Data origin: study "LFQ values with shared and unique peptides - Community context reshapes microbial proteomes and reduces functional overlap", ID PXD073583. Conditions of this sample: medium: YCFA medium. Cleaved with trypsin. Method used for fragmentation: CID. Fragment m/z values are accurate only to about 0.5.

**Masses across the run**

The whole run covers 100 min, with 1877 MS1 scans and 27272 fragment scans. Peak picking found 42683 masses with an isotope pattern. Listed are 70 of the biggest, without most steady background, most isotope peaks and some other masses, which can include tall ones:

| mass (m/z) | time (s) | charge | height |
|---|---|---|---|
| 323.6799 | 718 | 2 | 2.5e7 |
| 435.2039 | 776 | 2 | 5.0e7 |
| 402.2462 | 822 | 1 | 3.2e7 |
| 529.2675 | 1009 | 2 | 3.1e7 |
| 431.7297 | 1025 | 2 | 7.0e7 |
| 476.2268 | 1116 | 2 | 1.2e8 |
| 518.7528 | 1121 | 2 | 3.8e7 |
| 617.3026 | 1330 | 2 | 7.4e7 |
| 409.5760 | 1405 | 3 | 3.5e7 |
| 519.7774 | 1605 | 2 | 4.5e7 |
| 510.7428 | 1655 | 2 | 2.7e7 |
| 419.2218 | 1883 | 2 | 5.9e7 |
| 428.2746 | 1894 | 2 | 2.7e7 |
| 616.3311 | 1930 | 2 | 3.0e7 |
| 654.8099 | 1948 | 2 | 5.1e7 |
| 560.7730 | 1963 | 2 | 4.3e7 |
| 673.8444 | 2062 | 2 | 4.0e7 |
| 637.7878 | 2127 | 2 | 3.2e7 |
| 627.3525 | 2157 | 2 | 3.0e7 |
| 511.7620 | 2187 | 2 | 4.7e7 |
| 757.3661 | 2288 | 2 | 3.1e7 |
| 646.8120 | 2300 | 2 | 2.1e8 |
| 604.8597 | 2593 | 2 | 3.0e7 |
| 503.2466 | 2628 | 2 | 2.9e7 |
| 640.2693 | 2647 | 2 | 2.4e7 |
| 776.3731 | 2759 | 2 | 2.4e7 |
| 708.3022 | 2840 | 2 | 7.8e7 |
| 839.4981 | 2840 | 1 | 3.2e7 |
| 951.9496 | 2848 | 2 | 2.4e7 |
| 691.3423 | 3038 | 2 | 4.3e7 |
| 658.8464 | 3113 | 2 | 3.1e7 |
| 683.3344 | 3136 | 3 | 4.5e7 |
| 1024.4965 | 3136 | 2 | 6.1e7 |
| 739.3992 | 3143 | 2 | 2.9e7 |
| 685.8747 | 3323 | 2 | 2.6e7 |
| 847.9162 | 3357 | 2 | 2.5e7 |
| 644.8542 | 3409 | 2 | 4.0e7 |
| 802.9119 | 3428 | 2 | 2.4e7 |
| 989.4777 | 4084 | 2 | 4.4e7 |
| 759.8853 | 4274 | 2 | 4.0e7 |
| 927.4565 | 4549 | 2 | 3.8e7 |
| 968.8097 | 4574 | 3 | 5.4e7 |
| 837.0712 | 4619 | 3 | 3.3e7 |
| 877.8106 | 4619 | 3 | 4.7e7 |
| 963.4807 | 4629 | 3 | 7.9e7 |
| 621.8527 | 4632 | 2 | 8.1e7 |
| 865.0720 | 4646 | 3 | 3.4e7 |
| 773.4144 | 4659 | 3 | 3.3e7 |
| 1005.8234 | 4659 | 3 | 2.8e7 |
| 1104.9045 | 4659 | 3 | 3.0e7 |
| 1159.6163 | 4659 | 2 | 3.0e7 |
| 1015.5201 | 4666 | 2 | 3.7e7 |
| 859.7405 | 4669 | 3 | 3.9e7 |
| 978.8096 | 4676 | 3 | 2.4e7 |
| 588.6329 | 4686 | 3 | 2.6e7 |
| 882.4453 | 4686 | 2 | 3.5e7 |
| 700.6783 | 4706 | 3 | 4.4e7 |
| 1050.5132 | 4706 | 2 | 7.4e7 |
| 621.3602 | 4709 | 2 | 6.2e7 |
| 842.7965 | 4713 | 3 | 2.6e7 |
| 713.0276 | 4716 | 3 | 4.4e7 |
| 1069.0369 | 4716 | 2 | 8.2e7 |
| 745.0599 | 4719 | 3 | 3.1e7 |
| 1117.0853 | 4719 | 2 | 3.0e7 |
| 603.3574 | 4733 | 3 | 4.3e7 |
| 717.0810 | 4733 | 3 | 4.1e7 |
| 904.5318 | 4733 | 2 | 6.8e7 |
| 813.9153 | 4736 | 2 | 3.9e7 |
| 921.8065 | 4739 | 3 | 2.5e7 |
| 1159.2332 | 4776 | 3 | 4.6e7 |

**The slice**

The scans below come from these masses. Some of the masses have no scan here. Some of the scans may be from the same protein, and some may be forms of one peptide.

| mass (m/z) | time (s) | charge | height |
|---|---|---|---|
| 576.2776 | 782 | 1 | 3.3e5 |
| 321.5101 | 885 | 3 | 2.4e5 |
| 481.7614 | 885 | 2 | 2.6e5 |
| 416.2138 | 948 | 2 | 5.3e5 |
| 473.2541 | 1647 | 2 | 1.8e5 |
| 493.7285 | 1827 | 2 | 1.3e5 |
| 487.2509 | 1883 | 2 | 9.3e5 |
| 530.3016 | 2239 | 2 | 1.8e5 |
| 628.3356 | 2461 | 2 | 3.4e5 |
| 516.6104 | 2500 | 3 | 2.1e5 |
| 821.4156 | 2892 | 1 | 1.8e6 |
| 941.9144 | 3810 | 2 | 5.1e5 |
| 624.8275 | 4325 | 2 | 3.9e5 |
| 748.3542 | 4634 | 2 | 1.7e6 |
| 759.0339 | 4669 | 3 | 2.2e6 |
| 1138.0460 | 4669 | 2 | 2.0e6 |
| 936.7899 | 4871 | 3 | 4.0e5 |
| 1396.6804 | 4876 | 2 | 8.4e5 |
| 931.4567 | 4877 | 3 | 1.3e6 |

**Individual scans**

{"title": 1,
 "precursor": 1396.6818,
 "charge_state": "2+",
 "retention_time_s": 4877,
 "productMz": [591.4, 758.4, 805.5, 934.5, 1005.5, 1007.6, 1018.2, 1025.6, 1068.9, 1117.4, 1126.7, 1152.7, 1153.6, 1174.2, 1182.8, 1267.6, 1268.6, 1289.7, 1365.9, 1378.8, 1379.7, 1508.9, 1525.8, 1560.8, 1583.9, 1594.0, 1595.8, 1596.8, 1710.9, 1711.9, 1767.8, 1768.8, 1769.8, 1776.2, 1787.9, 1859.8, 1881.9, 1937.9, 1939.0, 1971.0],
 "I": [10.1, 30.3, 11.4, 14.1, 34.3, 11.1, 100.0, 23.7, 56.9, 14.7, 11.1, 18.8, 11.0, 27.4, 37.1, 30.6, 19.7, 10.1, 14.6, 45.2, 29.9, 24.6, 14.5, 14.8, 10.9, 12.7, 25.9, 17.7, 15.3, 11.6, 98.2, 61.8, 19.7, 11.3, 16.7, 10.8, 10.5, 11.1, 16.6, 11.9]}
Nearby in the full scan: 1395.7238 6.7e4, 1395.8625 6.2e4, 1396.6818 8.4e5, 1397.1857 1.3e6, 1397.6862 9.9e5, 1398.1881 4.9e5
Explained peaks:
y_5	591.4
y_7 +DV	805.5
y_8 +E	934.5
y_9 +A	1005.5
y_10 +F	1152.7
y_11 +D	1267.6
y_14 +SLQ	1595.8
y_15 +D	1710.9
y_16 +G	1767.8
y_18 +GL	1937.9
y_19++ +P	1018.2
y_20++ +T	1068.9
y_22++ +ID	1182.8
y_24++ +TI	1289.7
b_7	758.4
b_10 +PGL	1025.6
b_15	1525.8
b_17 +DF	1787.9
b_10-H2O	1007.6
b_19-NH3	1971.0
y_13 or b_15-NH3	1508.9
y_10 isotope	1153.6
y_11 isotope	1268.6
y_14 isotope	1596.8
y_15 isotope	1711.9
y_16 isotope	1768.8
Suggested sequence: DVTIIDTPGLGDSLQDFAEDVEMALK - near certain, 99%

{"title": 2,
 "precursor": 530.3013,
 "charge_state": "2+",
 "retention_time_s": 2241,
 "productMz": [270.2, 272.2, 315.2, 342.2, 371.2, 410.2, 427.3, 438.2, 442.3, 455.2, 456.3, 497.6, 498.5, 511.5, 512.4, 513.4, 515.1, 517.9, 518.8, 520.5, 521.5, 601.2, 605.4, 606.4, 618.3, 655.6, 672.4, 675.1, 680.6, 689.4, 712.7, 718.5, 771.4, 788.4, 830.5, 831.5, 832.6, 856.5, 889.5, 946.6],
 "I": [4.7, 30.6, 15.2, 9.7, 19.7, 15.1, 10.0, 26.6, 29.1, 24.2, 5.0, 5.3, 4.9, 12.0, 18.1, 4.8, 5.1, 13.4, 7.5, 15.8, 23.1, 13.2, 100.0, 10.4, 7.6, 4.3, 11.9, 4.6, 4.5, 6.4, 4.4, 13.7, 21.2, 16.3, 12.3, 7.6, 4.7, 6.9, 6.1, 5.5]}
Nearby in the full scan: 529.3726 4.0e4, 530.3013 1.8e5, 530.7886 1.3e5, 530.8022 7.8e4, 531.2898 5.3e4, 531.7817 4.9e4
Explained peaks:
y_2 +PR	272.2
y_3 +V	371.2
y_4 +A	442.3
y_5 +Y	605.4
y_6 +I	718.5
y_8 +GN	889.5
y_9 +G	946.6
b_4	342.2
b_5 +I	455.2
b_6 +Y	618.3
b_7 +A	689.4
b_8 +V	788.4
b_5-NH3	438.2
b_6-NH3	601.2
b_7-NH3	672.4
b_8-NH3	771.4
a_5	427.3
p-H2O++	521.5
b_5 isotope	456.3
y_5 isotope	606.4
Suggested sequence: LGGNIYAVPR - near certain, 99%

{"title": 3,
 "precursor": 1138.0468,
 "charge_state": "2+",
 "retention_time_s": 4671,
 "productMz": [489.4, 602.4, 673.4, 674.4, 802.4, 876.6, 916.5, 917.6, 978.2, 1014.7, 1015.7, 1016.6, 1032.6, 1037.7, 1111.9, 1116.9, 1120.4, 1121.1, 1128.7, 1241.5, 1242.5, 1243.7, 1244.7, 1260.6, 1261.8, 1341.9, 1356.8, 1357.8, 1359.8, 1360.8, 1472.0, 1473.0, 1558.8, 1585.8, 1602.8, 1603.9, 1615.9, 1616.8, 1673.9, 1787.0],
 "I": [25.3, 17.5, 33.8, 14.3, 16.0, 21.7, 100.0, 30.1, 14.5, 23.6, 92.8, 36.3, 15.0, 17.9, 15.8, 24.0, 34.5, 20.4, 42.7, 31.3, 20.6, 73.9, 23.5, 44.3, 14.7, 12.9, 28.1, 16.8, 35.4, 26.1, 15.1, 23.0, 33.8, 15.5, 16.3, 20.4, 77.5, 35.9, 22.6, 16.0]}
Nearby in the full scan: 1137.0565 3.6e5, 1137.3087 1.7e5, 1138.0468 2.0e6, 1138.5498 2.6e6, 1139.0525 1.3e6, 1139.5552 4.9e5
Explained peaks:
y_4	489.4
y_5 +L	602.4
y_6 +A	673.4
y_7 +E	802.4
y_8 +N	916.5
y_9 +V	1015.7
y_10 +I	1128.7
y_11 +D	1243.7
y_12 +L	1356.8
y_13 +D	1472.0
y_14 +S	1558.8
y_15 +G	1615.9
b_10	1032.6
b_12 +DI	1260.6
b_13 +V	1359.8
b_15 +NE	1602.8
b_16 +A	1673.9
b_17 +L	1787.0
b_13-H2O	1341.9
b_15-NH3	1585.8
y_6 isotope	674.4
y_8 isotope	917.6
y_9 isotope	1016.6
y_11 isotope	1244.7
b_12 isotope	1261.8
y_12 isotope	1357.8
b_13 isotope	1360.8
y_15 isotope	1616.8
Suggested sequence: AMTQDLGSDLDIVNEALNAER - near certain, 99%

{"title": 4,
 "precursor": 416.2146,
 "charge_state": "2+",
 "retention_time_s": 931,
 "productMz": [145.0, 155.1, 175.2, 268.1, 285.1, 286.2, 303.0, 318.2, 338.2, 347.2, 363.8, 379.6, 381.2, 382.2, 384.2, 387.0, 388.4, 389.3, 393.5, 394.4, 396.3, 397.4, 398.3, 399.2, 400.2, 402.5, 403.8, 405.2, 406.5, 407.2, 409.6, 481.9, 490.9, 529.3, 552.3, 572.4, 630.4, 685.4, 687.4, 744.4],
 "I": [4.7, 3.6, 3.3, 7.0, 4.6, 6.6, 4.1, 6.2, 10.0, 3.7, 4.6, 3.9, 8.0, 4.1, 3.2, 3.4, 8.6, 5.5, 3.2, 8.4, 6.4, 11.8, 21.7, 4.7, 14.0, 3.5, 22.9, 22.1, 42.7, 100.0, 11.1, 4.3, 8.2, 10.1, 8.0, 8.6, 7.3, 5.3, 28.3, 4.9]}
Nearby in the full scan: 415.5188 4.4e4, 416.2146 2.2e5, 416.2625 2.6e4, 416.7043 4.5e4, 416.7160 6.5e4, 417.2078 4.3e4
Explained peaks:
y_5	529.3
y_6 +T	630.4
y_7 +G	687.4
y_8 +G	744.4
b_2 +SG	145.0
b_8	685.4
y_4-H2O	396.3
b_4-H2O	285.1
b_5-H2O	400.2
p-H2O++	407.2
Suggested sequence: SGGTDPGLK - very likely, 95%

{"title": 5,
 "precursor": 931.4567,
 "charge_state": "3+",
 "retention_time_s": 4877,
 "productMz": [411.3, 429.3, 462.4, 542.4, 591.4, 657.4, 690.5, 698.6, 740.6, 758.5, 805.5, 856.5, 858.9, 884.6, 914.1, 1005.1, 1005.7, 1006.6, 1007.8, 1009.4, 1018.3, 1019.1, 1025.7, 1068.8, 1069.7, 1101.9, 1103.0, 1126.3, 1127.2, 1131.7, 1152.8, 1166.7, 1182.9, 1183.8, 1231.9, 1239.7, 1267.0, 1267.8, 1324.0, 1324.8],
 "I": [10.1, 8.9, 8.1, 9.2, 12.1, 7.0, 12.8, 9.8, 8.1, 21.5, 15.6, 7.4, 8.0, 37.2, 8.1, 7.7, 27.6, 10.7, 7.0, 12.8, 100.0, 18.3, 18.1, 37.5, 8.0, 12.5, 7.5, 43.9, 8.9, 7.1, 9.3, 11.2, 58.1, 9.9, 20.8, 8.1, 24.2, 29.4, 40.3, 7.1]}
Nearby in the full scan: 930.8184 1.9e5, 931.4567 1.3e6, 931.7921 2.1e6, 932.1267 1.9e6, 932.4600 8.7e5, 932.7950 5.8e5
The same neutral mass as scan 1, at another charge and at about the same time. The peaks in common include that scan's y_5, y_7, y_9, y_10, y_11, y_19++, y_20++ and y_22++.
Explained peaks:
y_4	462.4
y_5 +E	591.4
y_6 +V	690.5
y_7 +D	805.5
y_9 +AE	1005.7
y_10 +F	1152.8
y_11 +D	1267.8
y_12++ +Q	698.6
y_16++	884.6
y_19++ +PGL	1018.3
y_20++ +T	1068.8
y_21++ +D	1126.3
y_22++ +I	1182.9
b_4	429.3
b_5 +I	542.4
b_6 +D	657.4
b_7 +T	758.5
b_10 +PGL	1025.7
b_21++	1101.9
b_23++ +EM	1231.9
b_25++ +AL	1324.0
b_4-H2O	411.3
b_7-H2O	740.6
y_9 isotope	1006.6
Suggested sequence: DVTIIDTPGLGDSLQDFAEDVEMALK - near certain, 99%

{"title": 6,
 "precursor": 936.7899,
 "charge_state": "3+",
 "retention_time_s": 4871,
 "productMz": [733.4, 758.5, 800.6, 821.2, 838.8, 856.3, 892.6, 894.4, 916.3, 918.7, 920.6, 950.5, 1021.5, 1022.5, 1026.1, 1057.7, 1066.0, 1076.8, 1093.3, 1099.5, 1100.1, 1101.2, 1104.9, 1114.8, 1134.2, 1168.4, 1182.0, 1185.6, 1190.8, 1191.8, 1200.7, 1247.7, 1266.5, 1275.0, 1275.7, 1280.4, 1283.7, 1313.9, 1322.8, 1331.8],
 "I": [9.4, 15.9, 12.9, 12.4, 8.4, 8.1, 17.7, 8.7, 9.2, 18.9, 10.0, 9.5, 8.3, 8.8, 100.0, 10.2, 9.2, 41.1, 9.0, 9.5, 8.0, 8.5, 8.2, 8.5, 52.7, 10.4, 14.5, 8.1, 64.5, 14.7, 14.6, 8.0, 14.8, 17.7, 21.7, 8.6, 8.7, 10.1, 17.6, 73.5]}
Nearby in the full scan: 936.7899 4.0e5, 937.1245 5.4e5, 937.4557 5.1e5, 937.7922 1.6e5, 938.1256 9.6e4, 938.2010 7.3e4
Relative to scan 1, this peptide measures about 16.00 Da heavier. Recurring here: that scan's b_7. Moved by the same mass, divided by the ion's charge: that scan's y_8 to 950.5, y_9 to 1021.5, y_10 to 1168.4, y_11 to 1283.7, y_19++ to 1026.1.
Explained peaks:
y_8	950.5
y_9 +A	1021.5
y_10 +F	1168.4
y_11 +D	1283.7
y_16++	892.6
y_19++ +PGL	1026.1
y_20++ +T	1076.8
y_21++ +D	1134.2
y_22++ +I	1190.8
b_7	758.5
b_24++	1275.0
b_25++ +L	1331.8
b_25-H2O++	1322.8
y_7 or b_16++	821.2
b_17++ or b_9-H2O	894.4
Suggested sequence: DVTIIDTPGLGDSLQDFAEDVEM(ox)ALK - very likely, 90%

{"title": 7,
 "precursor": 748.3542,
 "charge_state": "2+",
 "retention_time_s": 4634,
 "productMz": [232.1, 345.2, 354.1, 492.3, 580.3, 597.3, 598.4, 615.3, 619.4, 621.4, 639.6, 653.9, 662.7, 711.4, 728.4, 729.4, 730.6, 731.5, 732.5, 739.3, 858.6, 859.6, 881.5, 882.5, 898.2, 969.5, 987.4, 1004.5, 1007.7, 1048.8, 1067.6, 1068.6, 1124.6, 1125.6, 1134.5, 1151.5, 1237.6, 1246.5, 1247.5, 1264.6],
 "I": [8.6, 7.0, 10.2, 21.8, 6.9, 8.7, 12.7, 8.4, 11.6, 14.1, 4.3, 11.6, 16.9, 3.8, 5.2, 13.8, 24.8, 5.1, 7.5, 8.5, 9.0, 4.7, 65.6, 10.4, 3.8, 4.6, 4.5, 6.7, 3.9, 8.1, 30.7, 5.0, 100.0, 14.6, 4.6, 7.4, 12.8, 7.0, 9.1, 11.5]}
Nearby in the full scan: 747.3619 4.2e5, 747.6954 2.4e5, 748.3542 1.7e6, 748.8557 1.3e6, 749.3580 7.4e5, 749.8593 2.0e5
Explained peaks:
y_2 +GR	232.1
y_3 +L	345.2
y_4 +F	492.3
y_5 +E	621.4
y_7 +ME	881.5
y_8 +W	1067.6
y_9 +G	1124.6
y_10 +I	1237.6
y_10++	619.4
y_11++ +S	662.7
b_6	615.3
b_9 +MEE	1004.5
b_10 +F	1151.5
b_11 +L	1264.6
y_6-H2O	732.5
y_11-H2O++	653.9
b_4-H2O	354.1
b_6-H2O	597.3
b_6-NH3	598.4
b_7-H2O	728.4
b_7-NH3	729.4
b_9-NH3	987.4
b_10-NH3	1134.5
b_11-H2O	1246.5
b_11-NH3	1247.5
p-H2O++	739.3
y_7 isotope	882.5
y_8 isotope	1068.6
y_9 isotope	1125.6
Suggested sequence: GNSIGWMEEFLGR - near certain, 99%

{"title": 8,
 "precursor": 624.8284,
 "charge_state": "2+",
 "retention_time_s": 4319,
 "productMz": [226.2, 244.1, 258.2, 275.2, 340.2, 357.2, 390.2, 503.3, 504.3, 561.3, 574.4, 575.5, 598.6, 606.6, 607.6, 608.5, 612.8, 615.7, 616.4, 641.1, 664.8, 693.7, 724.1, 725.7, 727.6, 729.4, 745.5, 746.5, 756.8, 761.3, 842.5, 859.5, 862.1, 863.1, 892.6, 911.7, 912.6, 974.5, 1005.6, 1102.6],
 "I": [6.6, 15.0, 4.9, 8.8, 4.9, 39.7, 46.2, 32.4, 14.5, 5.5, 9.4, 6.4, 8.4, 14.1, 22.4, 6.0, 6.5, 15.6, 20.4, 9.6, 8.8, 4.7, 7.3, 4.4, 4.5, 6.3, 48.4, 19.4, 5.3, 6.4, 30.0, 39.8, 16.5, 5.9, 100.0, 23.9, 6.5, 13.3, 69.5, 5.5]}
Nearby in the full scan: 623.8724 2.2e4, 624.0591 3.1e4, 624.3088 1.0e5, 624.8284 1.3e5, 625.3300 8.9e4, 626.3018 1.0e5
Explained peaks:
y_2 +QK	275.2
y_3 +D	390.2
y_4 +L	503.3
y_5 +L	616.4
y_6 +E	745.5
y_7 +F	892.6
y_8 +L	1005.6
b_2 +NE	244.1
b_3 +L	357.2
b_4 +F	504.3
b_6 +EL	746.5
b_7 +L	859.5
b_8 +D	974.5
b_9 +Q	1102.6
y_2-NH3	258.2
y_6-H2O	727.6
b_2-H2O	226.2
b_3-NH3	340.2
b_6-NH3	729.4
b_7-NH3	842.5
p-H2O++	615.7
Suggested sequence: NELFELLDQK - near certain, 99%

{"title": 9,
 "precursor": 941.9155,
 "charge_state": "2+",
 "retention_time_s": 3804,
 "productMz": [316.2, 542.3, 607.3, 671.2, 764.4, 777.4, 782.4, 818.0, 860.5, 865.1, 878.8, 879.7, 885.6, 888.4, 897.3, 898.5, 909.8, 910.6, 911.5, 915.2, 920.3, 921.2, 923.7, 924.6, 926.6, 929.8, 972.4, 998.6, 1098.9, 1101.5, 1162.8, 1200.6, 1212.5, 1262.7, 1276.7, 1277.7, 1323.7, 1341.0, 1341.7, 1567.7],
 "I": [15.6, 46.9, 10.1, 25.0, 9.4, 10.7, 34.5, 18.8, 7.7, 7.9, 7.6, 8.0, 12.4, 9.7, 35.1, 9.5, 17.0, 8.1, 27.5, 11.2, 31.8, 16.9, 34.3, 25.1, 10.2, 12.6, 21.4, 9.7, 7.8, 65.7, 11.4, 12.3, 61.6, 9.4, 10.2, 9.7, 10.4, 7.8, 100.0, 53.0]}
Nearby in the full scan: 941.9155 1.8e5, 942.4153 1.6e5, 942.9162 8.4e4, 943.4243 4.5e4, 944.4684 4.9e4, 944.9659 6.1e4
Explained peaks:
y_3 +PEA	316.2
y_5 +PE	542.3
y_6 +E	671.2
y_8 +DV	885.6
y_9 +S	972.4
y_10 +E	1101.5
y_11 +V	1200.6
b_7	782.4
b_8 +E	911.5
b_9 +S	998.6
b_11 +DV	1212.5
b_12 +E	1341.7
b_14 +PE	1567.7
b_7-H2O	764.4
b_12-H2O	1323.7
Suggested sequence: FYSGDLVESDVEPEPEA - very likely, 90%

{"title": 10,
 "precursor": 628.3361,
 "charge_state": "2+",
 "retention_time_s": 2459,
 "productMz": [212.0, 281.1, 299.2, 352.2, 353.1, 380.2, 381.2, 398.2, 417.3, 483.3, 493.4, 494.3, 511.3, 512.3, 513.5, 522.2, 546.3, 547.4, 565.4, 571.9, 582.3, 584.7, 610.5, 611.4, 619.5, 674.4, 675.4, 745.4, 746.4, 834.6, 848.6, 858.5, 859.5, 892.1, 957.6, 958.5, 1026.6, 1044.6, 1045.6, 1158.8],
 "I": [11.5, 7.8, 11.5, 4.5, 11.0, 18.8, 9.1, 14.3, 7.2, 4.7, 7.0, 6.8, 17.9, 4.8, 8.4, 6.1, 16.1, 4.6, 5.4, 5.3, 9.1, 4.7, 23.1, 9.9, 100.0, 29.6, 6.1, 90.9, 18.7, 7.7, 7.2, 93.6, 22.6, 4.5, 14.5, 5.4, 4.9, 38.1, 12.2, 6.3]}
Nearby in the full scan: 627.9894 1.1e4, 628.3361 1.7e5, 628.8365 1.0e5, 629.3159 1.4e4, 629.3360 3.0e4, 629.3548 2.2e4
Explained peaks:
y_3 +LER	417.3
y_4 +E	546.3
y_5 +Q	674.4
y_6 +A	745.4
y_7 +I	858.5
y_8 +V	957.6
y_9 +S	1044.6
b_2 +PN	212.0
b_3 +S	299.2
b_4 +V	398.2
b_5 +I	511.3
b_6 +A	582.3
y_9-H2O	1026.6
b_3-H2O	281.1
b_4-H2O	380.2
b_5-H2O	493.4
b_6-NH3	565.4
a_5	483.3
p-H2O++	619.5
b_5 isotope	512.3
y_4 isotope	547.4
y_5 isotope	675.4
y_6 isotope	746.4
y_7 isotope	859.5
y_8 isotope	958.5
y_9 isotope	1045.6
Suggested sequence: PNSVIAQELER - near certain, 99%

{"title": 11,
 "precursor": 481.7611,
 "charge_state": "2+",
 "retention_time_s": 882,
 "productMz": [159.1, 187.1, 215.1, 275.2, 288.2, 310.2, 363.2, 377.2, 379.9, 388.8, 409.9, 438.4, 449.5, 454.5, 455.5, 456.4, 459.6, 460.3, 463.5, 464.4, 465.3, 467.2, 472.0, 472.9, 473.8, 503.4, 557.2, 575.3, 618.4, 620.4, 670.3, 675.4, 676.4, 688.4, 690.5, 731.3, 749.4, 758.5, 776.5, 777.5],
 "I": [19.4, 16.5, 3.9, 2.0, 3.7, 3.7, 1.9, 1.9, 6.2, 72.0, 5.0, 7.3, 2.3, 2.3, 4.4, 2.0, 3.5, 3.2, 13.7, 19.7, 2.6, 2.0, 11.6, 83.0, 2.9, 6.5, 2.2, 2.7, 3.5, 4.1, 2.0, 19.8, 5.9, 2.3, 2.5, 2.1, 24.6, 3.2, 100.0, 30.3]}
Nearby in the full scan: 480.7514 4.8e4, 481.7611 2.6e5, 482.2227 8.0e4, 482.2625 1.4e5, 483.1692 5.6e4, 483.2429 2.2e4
Explained peaks:
y_2 +KK	275.2
y_4 +DI	503.4
y_5 +D	618.4
y_6 +G	675.4
y_7 +T	776.5
y_7++	388.8
y_8++ +V	438.4
b_2 +SV	187.1
b_3 +T	288.2
b_5 +GD	460.3
b_6 +D	575.3
b_7 +I	688.4
y_7-H2O	758.5
b_6-H2O	557.2
b_7-H2O	670.3
a_2	159.1
p-H2O++	472.9
y_6 isotope	676.4
y_7 isotope	777.5
Suggested sequence: SVTGDDIKK - near certain, 98%

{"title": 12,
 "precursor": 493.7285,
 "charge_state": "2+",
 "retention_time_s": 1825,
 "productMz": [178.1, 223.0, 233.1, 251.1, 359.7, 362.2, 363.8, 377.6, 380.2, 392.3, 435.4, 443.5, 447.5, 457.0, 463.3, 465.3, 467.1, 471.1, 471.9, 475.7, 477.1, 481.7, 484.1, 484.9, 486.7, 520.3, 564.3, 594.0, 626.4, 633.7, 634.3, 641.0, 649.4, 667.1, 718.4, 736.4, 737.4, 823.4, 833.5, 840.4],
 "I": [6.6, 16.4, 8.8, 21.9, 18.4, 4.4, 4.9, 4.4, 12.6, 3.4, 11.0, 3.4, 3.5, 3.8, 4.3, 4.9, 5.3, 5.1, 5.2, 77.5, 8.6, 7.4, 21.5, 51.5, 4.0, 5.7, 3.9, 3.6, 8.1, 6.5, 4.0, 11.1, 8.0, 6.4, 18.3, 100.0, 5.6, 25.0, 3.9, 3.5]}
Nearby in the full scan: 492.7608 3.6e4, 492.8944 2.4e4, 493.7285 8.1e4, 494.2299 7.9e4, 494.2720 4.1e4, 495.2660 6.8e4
Explained peaks:
y_4	520.3
y_5 +E	649.4
y_6 +S	736.4
y_7 +S	823.4
b_2 +YS	251.1
b_4 +SE	467.1
b_7 +ELM	840.4
y_6-H2O	718.4
y_6-H2O++	359.7
b_2-H2O	233.1
a_2	223.0
p-H2O++	484.9
y_6 isotope	737.4
Suggested sequence: YSSEELMK - near certain, 99%

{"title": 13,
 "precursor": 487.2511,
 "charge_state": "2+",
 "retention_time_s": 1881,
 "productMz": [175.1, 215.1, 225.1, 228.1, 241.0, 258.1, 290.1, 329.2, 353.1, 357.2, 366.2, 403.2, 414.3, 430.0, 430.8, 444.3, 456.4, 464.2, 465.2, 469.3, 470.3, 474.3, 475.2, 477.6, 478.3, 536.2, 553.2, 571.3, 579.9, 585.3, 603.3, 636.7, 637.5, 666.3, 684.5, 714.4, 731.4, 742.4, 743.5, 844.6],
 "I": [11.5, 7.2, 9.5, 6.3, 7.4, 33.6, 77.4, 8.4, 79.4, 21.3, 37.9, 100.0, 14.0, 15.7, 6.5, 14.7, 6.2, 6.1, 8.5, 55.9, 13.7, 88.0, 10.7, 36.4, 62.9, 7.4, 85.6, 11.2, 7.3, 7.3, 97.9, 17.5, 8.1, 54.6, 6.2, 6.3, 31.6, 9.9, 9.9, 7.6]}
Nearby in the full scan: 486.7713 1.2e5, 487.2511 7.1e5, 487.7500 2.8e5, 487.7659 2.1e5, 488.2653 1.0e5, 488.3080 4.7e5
Explained peaks:
y_1 +R	175.1
y_2 +D	290.1
y_3 +L	403.2
y_4 +A	474.3
y_5 +E	603.3
y_6 +Q	731.4
y_6++	366.2
y_7 +L	844.6
b_5	571.3
b_6 +L	684.5
y_4-H2O	456.4
y_5-H2O	585.3
y_6-NH3	714.4
y_6-H2O++	357.2
b_2-H2O	225.1
b_3-H2O	353.1
b_5-H2O	553.2
a_2	215.1
p-H2O++	478.3
y_4 isotope	475.2
Suggested sequence: ELQEALDR - near certain, 99%

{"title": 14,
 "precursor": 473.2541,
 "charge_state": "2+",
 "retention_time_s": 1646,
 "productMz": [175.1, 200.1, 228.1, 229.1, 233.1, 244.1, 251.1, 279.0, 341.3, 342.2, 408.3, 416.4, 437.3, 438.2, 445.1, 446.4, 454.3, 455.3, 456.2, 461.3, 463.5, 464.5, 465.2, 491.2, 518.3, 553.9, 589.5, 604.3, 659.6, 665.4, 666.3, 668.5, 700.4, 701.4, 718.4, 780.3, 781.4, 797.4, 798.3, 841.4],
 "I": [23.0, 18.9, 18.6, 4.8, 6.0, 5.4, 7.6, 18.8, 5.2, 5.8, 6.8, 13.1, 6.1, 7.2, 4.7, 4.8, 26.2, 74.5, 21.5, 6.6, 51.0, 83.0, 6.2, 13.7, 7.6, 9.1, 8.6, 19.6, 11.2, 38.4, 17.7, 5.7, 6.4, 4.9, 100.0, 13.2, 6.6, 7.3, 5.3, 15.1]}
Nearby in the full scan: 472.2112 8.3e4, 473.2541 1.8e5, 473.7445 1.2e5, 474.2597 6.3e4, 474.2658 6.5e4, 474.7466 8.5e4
Explained peaks:
y_5	491.2
y_6 +I	604.3
y_7 +N	718.4
y_8++ +L	416.4
b_2 +NL	228.1
b_3 +N	342.2
b_4 +I	455.3
y_7-H2O	700.4
b_4-H2O	437.3
b_4-NH3	438.2
a_2	200.1
p-H2O++	464.5
b_4 isotope	456.2
Suggested sequence: NLNIN(deam)GATK - very likely, 90%

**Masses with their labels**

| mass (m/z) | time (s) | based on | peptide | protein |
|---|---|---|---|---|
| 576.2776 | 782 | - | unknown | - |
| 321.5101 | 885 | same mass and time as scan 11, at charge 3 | SVTGDDIKK | Dynamin family protein (A0A1M5WQX2) |
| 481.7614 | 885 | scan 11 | SVTGDDIKK | Dynamin family protein (A0A1M5WQX2) |
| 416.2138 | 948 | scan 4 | SGGTDPGLK | Glycosyltransferase involved in cell wall bisynthesis (A0A1M5XWH5) |
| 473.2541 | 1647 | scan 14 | NLNIN(deam)GATK | Dynamin family protein (A0A1M5WQX2) |
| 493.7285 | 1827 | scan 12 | YSSEELMK | Glycosyltransferase involved in cell wall bisynthesis (A0A1M5XWH5) |
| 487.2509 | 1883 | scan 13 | ELQEALDR | Dynamin family protein (A0A1M5WQX2) |
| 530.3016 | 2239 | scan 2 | LGGNIYAVPR | Glycosyltransferase involved in cell wall bisynthesis (A0A1M5XWH5) |
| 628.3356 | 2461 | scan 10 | PNSVIAQELER | Dynamin family protein (A0A1M5WQX2) |
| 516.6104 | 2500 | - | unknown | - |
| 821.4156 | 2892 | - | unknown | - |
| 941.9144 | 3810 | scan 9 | FYSGDLVESDVEPEPEA | Dynamin family protein (A0A1M5WQX2) |
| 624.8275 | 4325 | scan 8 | NELFELLDQK | Dynamin family protein (A0A1M5WQX2) |
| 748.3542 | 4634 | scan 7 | GNSIGWMEEFLGR | Dynamin family protein (A0A1M5WQX2) |
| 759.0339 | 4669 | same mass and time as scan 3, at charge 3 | AMTQDLGSDLDIVNEALNAER | Dynamin family protein (A0A1M5WQX2) |
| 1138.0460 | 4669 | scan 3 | AMTQDLGSDLDIVNEALNAER | Dynamin family protein (A0A1M5WQX2) |
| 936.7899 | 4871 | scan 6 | DVTIIDTPGLGDSLQDFAEDVEM(ox)ALK | Dynamin family protein (A0A1M5WQX2) |
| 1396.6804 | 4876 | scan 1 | DVTIIDTPGLGDSLQDFAEDVEMALK | Dynamin family protein (A0A1M5WQX2) |
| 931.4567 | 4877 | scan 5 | DVTIIDTPGLGDSLQDFAEDVEMALK | Dynamin family protein (A0A1M5WQX2) |

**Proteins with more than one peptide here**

- Scans 1, 3, 5, 6, 7, 8, 9, 10, 11, 13 and 14: 9 peptides of Dynamin family protein (SAMN02745229_01128, A0A1M5WQX2, Butyrivibrio fibrisolvens). These scans cover residues 154-179, 268-278, 285-294, 309-329, 366-378, 388-396, 435-443, 577-584 and 589-605 of its 605 residues.
- Scans 2, 4 and 12: 3 peptides of Glycosyltransferase involved in cell wall bisynthesis (SAMN02745229_01339, A0A1M5XWH5, Butyrivibrio fibrisolvens). These scans cover residues 66-73, 87-96 and 152-160 of its 481 residues.